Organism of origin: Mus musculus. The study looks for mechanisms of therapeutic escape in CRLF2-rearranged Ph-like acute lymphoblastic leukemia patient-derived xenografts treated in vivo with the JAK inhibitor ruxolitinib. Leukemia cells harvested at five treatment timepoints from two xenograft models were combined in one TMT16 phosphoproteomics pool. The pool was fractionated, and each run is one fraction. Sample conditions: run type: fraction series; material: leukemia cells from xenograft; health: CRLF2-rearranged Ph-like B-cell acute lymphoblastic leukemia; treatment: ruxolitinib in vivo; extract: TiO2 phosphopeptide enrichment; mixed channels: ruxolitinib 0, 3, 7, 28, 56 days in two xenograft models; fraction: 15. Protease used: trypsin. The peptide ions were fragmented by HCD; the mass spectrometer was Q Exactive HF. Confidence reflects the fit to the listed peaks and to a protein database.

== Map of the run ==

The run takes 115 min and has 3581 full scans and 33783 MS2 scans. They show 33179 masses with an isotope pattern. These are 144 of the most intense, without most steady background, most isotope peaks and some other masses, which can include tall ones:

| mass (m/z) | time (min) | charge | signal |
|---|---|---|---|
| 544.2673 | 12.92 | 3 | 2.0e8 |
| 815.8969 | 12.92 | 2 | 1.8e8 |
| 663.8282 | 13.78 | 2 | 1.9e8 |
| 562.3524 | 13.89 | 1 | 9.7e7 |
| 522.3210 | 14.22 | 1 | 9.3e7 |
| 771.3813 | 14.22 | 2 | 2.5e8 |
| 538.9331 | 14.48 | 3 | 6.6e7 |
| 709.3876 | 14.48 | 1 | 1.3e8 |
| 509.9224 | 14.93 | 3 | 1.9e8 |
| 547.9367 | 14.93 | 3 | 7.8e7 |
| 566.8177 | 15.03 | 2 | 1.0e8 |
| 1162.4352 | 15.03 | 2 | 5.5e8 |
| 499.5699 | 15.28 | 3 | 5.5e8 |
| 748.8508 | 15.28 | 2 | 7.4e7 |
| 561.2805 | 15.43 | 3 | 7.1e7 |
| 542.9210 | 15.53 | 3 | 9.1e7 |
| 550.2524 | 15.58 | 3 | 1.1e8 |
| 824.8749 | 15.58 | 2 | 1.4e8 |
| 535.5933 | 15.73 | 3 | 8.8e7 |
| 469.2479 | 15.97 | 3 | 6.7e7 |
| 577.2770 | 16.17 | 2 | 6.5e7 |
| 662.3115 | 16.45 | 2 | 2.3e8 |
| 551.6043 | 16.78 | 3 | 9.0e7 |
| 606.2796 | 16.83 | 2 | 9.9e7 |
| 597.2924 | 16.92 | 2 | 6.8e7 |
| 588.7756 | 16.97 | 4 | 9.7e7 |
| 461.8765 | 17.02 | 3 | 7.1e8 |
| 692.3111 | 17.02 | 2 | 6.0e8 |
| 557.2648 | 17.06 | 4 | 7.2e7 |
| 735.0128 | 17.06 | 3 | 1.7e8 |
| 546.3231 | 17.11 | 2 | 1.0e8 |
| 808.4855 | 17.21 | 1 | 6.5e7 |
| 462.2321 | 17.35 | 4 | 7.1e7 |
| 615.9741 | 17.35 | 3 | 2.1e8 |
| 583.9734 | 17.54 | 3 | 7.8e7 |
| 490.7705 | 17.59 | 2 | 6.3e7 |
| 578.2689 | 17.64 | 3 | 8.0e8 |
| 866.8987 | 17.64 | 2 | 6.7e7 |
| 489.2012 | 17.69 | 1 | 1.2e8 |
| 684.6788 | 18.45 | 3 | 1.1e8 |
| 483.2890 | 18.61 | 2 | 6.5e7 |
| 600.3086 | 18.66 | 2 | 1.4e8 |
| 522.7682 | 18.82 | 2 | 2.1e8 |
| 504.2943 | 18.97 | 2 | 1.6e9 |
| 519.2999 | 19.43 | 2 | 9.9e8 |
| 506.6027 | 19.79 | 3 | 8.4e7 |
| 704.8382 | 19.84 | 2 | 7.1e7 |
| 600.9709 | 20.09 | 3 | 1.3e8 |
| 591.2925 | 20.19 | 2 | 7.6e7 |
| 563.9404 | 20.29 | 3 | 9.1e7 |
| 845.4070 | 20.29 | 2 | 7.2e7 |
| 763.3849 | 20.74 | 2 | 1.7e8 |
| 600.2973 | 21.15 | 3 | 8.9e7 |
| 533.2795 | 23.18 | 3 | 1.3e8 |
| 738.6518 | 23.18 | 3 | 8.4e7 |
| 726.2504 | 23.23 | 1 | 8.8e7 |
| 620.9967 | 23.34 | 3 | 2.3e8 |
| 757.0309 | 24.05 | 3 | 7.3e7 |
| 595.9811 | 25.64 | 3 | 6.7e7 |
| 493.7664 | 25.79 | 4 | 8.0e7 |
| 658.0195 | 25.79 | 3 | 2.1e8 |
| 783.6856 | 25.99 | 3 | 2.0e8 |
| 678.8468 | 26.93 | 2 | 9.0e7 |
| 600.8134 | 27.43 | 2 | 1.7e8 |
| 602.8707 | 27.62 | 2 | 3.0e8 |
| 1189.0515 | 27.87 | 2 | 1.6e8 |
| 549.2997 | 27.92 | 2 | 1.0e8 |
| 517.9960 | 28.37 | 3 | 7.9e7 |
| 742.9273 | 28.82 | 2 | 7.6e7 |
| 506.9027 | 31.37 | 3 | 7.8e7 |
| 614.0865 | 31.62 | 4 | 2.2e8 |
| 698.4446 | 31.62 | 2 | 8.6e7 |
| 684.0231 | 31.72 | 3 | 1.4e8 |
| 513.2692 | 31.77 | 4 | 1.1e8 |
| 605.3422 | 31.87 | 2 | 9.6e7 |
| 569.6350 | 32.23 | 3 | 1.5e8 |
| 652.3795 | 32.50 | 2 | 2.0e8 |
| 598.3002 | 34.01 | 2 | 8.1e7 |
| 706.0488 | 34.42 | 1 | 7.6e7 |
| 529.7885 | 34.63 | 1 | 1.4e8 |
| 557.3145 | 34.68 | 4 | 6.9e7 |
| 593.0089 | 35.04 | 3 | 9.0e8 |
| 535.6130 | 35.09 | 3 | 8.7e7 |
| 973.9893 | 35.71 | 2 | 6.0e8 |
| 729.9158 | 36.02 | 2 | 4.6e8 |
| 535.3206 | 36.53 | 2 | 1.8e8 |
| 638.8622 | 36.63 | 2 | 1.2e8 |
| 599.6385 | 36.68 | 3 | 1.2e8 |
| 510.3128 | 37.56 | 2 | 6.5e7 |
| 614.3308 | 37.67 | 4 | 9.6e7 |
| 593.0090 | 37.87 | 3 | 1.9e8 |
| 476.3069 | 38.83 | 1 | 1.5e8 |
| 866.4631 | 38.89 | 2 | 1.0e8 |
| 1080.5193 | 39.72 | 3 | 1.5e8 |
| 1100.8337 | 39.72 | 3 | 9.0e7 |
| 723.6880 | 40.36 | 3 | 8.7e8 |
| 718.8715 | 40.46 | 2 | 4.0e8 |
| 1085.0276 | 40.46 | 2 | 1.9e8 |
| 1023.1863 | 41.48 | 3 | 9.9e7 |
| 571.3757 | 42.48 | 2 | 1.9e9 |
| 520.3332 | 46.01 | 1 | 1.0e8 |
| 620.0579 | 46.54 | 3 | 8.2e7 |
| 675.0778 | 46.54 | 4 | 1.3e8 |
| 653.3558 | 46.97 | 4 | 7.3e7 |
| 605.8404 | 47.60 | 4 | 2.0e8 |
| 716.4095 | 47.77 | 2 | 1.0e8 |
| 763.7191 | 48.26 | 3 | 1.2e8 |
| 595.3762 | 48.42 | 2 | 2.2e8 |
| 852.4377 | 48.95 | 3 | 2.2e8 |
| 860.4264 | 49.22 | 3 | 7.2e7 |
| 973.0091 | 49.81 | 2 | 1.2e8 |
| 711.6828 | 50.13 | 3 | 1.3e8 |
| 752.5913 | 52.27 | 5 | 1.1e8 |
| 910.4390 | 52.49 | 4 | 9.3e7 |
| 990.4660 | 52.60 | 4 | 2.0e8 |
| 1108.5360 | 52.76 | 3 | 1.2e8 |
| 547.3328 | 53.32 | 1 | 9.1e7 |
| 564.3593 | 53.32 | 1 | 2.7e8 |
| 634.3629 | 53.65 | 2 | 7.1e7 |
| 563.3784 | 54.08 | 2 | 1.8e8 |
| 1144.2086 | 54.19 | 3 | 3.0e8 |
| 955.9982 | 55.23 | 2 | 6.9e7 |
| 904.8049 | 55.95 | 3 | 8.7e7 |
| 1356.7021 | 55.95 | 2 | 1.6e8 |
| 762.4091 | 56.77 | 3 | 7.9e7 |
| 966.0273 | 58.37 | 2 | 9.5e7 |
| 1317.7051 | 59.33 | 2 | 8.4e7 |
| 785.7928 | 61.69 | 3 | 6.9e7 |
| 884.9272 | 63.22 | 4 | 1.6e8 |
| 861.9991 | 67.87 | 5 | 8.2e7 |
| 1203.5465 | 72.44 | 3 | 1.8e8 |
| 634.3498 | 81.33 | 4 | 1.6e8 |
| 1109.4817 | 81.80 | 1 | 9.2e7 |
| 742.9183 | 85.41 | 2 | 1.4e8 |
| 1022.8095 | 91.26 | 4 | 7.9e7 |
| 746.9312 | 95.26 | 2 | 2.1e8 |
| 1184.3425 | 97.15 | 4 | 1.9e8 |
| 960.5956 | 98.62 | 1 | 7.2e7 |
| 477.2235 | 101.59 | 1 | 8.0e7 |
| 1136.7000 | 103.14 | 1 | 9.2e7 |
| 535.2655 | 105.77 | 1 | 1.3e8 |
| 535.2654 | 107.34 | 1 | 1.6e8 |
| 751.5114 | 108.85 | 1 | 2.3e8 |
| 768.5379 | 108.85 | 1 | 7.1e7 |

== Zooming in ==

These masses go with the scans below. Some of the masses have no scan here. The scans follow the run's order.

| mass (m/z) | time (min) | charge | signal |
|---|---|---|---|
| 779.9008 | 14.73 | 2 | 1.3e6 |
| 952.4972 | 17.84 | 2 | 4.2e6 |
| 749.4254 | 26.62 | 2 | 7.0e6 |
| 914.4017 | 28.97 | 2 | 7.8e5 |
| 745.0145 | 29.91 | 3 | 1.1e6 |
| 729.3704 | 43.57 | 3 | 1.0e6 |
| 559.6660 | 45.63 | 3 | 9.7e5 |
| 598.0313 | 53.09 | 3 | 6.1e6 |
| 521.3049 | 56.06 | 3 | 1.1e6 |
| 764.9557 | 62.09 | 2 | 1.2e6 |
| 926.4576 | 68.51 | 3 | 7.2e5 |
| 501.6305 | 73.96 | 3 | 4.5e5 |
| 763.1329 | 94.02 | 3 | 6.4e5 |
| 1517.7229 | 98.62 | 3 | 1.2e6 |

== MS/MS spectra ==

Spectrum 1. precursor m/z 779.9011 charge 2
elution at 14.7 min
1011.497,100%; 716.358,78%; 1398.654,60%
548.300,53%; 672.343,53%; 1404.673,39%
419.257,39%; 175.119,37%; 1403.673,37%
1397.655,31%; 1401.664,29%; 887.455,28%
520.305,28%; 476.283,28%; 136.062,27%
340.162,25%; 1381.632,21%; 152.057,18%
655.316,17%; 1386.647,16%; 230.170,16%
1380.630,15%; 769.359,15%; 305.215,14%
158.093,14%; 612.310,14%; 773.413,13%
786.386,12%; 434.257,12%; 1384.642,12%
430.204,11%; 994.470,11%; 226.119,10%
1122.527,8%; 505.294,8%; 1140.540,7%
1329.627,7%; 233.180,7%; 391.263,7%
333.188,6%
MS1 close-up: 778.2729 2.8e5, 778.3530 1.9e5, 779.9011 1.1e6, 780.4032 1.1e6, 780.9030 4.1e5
Suggested sequence: [TMTpro]-NEPQNPGANSAR - confident, 99%
What each peak is: 158.093 -> y1-NH3 | 175.119 -> y1 | 226.119 -> internal PQ | 305.215 -> intact tag | 333.188 -> y3 | 340.162 -> internal PQN | 391.263 -> a1 | 419.257 -> b1 | 430.204 -> y4-NH3 | 520.305 -> a2 | 548.300 -> b2 | 655.316 -> y7-NH3 | 672.343 -> y7 | 769.359 -> y8-NH3 | 773.413 -> b4 | 786.386 -> y8 | 887.455 -> b5 | 994.470 -> y10-NH3 | 1011.497 -> y10 | 1122.527 -> y11-H2O | 1140.540 -> y11

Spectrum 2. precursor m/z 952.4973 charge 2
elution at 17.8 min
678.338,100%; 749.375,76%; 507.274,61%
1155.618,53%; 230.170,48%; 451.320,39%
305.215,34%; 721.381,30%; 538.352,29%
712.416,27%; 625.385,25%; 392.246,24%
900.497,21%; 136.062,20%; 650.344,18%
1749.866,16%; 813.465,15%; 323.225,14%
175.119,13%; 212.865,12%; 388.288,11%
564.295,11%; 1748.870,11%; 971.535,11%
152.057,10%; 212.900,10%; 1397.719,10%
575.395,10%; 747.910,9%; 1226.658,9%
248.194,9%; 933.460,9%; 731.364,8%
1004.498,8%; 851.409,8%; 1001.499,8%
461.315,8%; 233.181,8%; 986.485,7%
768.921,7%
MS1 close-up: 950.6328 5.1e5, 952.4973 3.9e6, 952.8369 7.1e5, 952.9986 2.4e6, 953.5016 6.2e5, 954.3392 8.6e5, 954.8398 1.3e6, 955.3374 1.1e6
Suggested sequence: [TMTpro]-SDGNAPSASTSSSK[TMTpro] - confident, 99%
What each peak is: 305.215 -> intact tag | 392.246 -> b1 | 451.320 -> y1 | 507.274 -> b2 | 538.352 -> y2 | 564.295 -> b3 | 625.385 -> y3 | 650.344 -> a4 | 678.338 -> b4 | 712.416 -> y4 | 721.381 -> a5 | 731.364 -> b5-H2O | 749.375 -> b5 | 813.465 -> y5 | 900.497 -> y6 | 933.460 -> b7 | 971.535 -> y7 | 986.485 -> b8-H2O | 1004.498 -> b8 | 1155.618 -> y9 | 1226.658 -> y10 | 1397.719 -> y12

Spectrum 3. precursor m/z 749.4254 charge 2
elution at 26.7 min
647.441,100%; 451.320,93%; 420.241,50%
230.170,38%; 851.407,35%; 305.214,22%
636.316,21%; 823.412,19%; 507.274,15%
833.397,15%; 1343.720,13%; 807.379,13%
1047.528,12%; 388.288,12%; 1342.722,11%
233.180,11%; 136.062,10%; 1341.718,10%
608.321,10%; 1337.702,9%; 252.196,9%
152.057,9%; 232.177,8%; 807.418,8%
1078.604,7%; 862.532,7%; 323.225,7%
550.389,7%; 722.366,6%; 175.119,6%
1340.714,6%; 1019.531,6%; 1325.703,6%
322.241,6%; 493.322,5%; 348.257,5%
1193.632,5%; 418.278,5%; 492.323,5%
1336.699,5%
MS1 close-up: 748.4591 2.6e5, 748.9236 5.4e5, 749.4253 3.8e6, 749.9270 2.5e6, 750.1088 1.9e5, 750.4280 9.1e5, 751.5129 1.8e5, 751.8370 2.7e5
Suggested sequence: [TMTpro]-DSENTPVK[TMTpro] - confident, 99%
What each peak is: 305.214 -> intact tag | 420.241 -> b1 | 451.320 -> y1 | 507.274 -> b2 | 550.389 -> y2 | 608.321 -> a3 | 636.316 -> b3 | 647.441 -> y3 | 823.412 -> a5 | 833.397 -> b5-H2O | 851.407 -> b5 | 862.532 -> y5 | 1019.531 -> a7 | 1047.528 -> b7 | 1078.604 -> y7

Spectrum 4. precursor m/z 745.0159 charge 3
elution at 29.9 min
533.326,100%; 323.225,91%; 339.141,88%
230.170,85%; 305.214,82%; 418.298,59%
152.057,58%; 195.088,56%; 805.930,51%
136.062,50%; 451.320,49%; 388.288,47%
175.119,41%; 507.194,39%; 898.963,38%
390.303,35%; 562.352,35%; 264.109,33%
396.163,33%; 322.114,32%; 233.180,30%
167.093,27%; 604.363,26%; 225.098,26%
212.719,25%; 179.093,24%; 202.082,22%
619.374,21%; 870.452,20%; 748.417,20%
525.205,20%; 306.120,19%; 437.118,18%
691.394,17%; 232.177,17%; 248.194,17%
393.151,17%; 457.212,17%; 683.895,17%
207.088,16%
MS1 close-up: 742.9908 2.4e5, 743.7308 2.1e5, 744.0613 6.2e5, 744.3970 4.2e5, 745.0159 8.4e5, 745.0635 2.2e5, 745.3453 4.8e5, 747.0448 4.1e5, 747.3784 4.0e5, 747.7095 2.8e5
Suggested sequence: [TMTpro]-IDASK[TMTpro]NEEDEGHS[Phospho]N - confident, 99%
What each peak is: 167.093 -> internal GH-CO | 195.088 -> internal GH | 202.082 -> y2-H3PO4 | 305.214 -> intact tag | 339.141 -> y3-H3PO4 | 390.303 -> a1 | 396.163 -> y4-H3PO4 | 418.298 -> b1 | 437.118 -> y3 | 525.205 -> y5-H3PO4 | 533.326 -> b2 | 562.352 -> b5++ | 604.363 -> b3 | 619.374 -> b6++ | 683.895 -> b7++ | 691.394 -> b4 | 748.417 -> b8++ | 805.930 -> b9++ | 870.452 -> b10++ | 898.963 -> b11++

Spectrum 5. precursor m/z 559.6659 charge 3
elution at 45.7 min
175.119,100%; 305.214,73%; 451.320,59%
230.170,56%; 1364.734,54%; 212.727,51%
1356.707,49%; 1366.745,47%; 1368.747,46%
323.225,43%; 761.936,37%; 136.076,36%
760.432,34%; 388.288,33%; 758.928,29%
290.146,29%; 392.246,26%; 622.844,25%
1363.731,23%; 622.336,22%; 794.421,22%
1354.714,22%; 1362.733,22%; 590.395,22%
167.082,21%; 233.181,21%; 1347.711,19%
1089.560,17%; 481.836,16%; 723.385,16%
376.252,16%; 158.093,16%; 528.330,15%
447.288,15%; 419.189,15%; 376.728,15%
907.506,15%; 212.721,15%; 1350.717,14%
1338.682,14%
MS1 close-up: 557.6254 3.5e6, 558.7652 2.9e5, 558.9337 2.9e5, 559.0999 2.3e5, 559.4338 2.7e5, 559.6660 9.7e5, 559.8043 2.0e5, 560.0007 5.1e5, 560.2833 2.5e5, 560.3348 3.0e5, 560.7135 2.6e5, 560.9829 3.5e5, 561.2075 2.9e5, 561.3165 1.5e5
Suggested sequence: [TMTpro]-STETALYRK[TMTpro] - confident, 99%
What each peak is: 136.076 -> imm. Y | 305.214 -> intact tag | 392.246 -> b1 | 451.320 -> y1 | 528.330 -> y6++ | 590.395 -> y2-NH3 | 622.336 -> b3 | 723.385 -> b4 | 794.421 -> b5 | 907.506 -> b6

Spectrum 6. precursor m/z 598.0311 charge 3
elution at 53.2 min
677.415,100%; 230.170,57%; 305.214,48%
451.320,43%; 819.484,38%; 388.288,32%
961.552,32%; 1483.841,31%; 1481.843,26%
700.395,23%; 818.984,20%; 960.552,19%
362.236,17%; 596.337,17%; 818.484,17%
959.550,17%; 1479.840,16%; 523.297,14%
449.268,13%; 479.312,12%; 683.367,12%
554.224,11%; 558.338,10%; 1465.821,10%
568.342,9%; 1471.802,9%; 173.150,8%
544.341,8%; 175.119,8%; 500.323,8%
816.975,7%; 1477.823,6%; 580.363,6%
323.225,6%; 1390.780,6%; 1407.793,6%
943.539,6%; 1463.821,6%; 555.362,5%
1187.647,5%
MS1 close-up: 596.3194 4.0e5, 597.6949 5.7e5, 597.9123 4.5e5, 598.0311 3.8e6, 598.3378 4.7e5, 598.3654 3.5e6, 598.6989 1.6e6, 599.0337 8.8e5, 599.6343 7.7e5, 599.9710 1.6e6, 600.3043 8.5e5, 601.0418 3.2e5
Suggested sequence: [TMTpro]-GSFSK[TMTpro]PEK[TMTpro] - confident, 99%
What each peak is: 305.214 -> intact tag | 362.236 -> b1 | 449.268 -> b2 | 451.320 -> y1 | 555.362 -> y4++ | 558.338 -> b5++ | 568.342 -> a3 | 580.363 -> y2 | 596.337 -> b3 | 677.415 -> y3 | 683.367 -> b4

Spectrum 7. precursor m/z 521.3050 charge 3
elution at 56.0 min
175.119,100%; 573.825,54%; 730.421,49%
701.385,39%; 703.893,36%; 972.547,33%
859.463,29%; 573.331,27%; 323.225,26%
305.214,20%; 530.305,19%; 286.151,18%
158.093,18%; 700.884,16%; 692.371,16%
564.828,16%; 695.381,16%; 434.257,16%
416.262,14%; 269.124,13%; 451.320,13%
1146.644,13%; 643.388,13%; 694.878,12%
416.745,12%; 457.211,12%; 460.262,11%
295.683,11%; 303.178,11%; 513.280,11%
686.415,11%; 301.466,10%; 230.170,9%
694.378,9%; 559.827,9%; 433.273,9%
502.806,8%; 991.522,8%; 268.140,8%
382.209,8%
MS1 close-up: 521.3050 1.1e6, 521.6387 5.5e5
Suggested sequence: [TMTpro]-ERLESLNIQR - confident, 99%
What each peak is: 158.093 -> y1-NH3 | 175.119 -> y1 | 286.151 -> y2-NH3 | 295.683 -> b2++ | 303.178 -> y2 | 305.214 -> intact tag | 416.262 -> y3 | 416.745 -> b4++ | 434.257 -> b1 | 460.262 -> b5++ | 513.280 -> y4-NH3 | 530.305 -> y4 | 564.828 -> y9++ | 573.331 -> b2-NH3 | 573.825 -> b7++ | 643.388 -> y5 | 686.415 -> b3-NH3 | 730.421 -> y6 | 859.463 -> y7 | 972.547 -> y8 | 1146.644 -> b7

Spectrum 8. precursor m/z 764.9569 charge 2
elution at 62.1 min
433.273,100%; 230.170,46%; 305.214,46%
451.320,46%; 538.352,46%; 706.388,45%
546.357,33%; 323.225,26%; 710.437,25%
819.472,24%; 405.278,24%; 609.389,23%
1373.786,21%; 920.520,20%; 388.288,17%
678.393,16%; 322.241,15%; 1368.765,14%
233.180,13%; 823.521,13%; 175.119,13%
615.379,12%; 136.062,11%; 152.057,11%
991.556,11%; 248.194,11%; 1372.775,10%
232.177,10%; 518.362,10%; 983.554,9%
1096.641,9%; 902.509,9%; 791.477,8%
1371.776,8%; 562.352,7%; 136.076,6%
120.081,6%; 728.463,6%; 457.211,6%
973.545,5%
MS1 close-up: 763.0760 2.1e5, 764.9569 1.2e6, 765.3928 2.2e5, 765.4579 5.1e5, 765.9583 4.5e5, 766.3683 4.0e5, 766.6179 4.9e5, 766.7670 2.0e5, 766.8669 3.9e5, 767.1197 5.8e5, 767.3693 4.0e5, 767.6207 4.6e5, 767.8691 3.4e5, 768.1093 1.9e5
Suggested sequence: [TMTpro]-QLC[Carbamidomethyl]LTASK[TMTpro] - confident, 99%
What each peak is: 305.214 -> intact tag | 405.278 -> a1 | 433.273 -> b1 | 451.320 -> y1 | 518.362 -> a2 | 538.352 -> y2 | 546.357 -> b2 | 609.389 -> y3 | 678.393 -> a3 | 706.388 -> b3 | 710.437 -> y4 | 791.477 -> a4 | 819.472 -> b4 | 823.521 -> y5 | 902.509 -> b5-H2O | 920.520 -> b5 | 973.545 -> b6-H2O | 983.554 -> y6 | 991.556 -> b6 | 1096.641 -> y7

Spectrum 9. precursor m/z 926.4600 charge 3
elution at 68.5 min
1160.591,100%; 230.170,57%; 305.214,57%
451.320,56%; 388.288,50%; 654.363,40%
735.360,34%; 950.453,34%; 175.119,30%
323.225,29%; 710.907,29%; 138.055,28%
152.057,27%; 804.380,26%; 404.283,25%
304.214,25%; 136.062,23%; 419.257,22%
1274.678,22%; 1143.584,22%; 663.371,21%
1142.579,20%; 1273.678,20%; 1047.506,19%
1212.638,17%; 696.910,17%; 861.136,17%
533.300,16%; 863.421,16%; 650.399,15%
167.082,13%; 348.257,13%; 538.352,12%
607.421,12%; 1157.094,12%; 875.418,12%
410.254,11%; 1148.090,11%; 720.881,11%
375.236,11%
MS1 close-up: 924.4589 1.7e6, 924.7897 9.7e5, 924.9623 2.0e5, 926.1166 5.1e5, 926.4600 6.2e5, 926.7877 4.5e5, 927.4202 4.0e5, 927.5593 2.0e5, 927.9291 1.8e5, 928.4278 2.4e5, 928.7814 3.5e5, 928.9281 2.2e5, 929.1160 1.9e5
Suggested sequence: [TMTpro]-NNSDS[Phospho]AK[TMTpro]LPISSGSTSS[Phospho]SRI with an M+1 precursor - doubtful, 20%; else [TMTpro]-NNSDS[Phospho]AK[TMTpro]LPISSGS[Phospho]TSSSRI with an M+1 precursor - doubtful, 15%; else [TMTpro]-NNSDS[Phospho]AK[TMTpro]LPISSGSTS[Phospho]SSRI with an M+1 precursor - doubtful, 15%; else [TMTpro]-NNSDS[Phospho]AK[TMTpro]LPISSGST[Phospho]SSSRI with an M+1 precursor - doubtful, 10%
What each peak is (best match): 305.214 -> intact tag | 375.236 -> y3 | 419.257 -> b1 | 533.300 -> b2 | 654.363 -> b7-H3PO4++ | 710.907 -> b8-H3PO4++ | 735.360 -> b4 | 804.380 -> b5-H3PO4 | 863.421 -> y9-H3PO4 | 875.418 -> b6-H3PO4 | 950.453 -> y10-H3PO4 | 1160.591 -> y12-H3PO4 | 1273.678 -> y13-H3PO4 | 1274.678 -> y13-H3PO4 isotope

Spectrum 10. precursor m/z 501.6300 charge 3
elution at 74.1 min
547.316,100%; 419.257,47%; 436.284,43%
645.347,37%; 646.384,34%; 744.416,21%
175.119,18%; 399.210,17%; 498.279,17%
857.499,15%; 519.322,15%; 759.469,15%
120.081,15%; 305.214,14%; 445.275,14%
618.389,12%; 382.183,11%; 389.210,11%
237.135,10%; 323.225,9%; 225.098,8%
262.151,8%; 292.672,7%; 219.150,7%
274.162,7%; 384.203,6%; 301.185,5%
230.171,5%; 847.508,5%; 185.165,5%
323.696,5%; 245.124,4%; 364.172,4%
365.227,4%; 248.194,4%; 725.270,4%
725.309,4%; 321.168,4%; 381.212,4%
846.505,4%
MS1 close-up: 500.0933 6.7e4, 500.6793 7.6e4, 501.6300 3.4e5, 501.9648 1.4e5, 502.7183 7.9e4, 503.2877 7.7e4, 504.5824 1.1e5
Suggested sequence: [TMTpro]-NQVLVFVHSR - confident, 99%
What each peak is: 120.081 -> imm. F | 175.119 -> y1 | 225.098 -> internal HS | 237.135 -> internal VH | 245.124 -> y2-NH3 | 262.151 -> y2 | 305.214 -> intact tag | 382.183 -> y3-NH3 | 384.203 -> internal FVH | 399.210 -> y3 | 419.257 -> b1 | 498.279 -> y4 | 519.322 -> a2 | 547.316 -> b2 | 618.389 -> a3 | 645.347 -> y5 | 646.384 -> b3 | 744.416 -> y6 | 759.469 -> b4 | 857.499 -> y7

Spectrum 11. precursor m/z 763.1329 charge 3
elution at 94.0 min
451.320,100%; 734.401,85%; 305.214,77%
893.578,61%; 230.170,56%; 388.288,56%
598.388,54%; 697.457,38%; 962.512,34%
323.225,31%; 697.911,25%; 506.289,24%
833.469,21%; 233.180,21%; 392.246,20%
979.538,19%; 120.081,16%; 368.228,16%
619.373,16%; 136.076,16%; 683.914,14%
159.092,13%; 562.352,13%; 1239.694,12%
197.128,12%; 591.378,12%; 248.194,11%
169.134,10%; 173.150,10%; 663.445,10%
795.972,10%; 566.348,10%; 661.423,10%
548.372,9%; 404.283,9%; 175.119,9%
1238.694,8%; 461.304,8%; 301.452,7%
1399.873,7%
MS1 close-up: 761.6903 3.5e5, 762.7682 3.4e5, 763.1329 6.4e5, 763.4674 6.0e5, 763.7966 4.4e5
Suggested sequence: [TMTpro]-SNLDVEK[TMTpro]PVVFK[TMTpro] - confident, 99%
What each peak is: 120.081 -> imm. F | 169.134 -> internal PV-CO | 197.128 -> internal PV | 305.214 -> intact tag | 392.246 -> b1 | 451.320 -> y1 | 506.289 -> b2 | 562.352 -> internal EK[TMTpro] | 591.378 -> a3 | 598.388 -> y2 | 619.373 -> b3 | 661.423 -> internal VEK[TMTpro] | 663.445 -> y6++ | 697.457 -> y3 | 697.911 -> b7++ | 734.401 -> b4 | 795.972 -> b9++ | 833.469 -> b5 | 893.578 -> y5 | 962.512 -> b6

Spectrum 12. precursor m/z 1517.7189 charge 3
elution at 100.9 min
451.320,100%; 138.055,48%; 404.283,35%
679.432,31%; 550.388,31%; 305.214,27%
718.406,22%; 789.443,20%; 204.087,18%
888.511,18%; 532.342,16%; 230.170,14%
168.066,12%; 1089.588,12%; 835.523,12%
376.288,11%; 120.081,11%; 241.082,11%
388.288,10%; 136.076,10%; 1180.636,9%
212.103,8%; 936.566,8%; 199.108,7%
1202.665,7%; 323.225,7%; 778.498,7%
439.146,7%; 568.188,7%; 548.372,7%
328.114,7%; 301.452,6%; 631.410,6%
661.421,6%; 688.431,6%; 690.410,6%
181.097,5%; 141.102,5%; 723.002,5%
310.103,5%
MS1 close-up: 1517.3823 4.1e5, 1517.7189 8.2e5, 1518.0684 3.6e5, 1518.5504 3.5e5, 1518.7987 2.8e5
Suggested sequence: [TMTpro]-VQGEAVSNIQEN[Deamidated]TQTPTVQEES[Phospho]EEEEVDETGVEVK[TMTpro] with an M+1 precursor - doubtful, 25%; else [TMTpro]-VQGEAVSNIQENTQT[Phospho]PTVQEESEEEEVDETGVEVK[TMTpro] with an M+2 precursor - doubtful, 25%; else [TMTpro]-VQGEAVSNIQENTQTPTVQEES[Phospho]EEEEVDETGVEVK[TMTpro] with an M+2 precursor - doubtful, 10%; else [TMTpro]-VQGEAVSNIQENTQ[Deamidated]TPTVQEES[Phospho]EEEEVDETGVEVK[TMTpro] with an M+1 precursor - doubtful, 5%
What each peak is (best match): 181.097 -> internal TP-H2O | 199.108 -> internal TP | 305.214 -> intact tag | 376.288 -> a1 | 404.283 -> b1 | 451.320 -> y1 | 532.342 -> b2 | 550.388 -> y2 | 661.421 -> y3-H2O | 679.432 -> y3 | 690.410 -> a4 | 718.406 -> b4 | 778.498 -> y4 | 789.443 -> b5 | 835.523 -> y5 | 888.511 -> b6 | 936.566 -> y6 | 1089.588 -> b8 | 1180.636 -> y8 | 1202.665 -> b9

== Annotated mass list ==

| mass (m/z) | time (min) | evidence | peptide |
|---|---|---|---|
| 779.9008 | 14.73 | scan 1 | [TMTpro]-NEPQNPGANSAR |
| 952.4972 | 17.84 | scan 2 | [TMTpro]-SDGNAPSASTSSSK[TMTpro] |
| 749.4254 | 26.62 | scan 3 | [TMTpro]-DSENTPVK[TMTpro] |
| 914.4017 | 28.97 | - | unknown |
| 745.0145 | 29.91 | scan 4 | [TMTpro]-IDASK[TMTpro]NEEDEGHS[Phospho]N |
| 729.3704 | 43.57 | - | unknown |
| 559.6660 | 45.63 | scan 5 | [TMTpro]-STETALYRK[TMTpro] |
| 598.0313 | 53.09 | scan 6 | [TMTpro]-GSFSK[TMTpro]PEK[TMTpro] |
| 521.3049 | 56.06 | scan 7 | [TMTpro]-ERLESLNIQR |
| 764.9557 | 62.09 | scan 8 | [TMTpro]-QLC[Carbamidomethyl]LTASK[TMTpro] |
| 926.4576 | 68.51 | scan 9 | [TMTpro]-NNSDS[Phospho]AK[TMTpro]LPISSGSTSS[Phospho]SRI with an M+1 precursor (only a guess) |
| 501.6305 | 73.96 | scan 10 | [TMTpro]-NQVLVFVHSR |
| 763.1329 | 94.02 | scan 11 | [TMTpro]-SNLDVEK[TMTpro]PVVFK[TMTpro] |
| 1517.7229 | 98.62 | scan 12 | [TMTpro]-VQGEAVSNIQEN[Deamidated]TQTPTVQEES[Phospho]EEEEVDETGVEVK[TMTpro] with an M+1 precursor (only a guess) |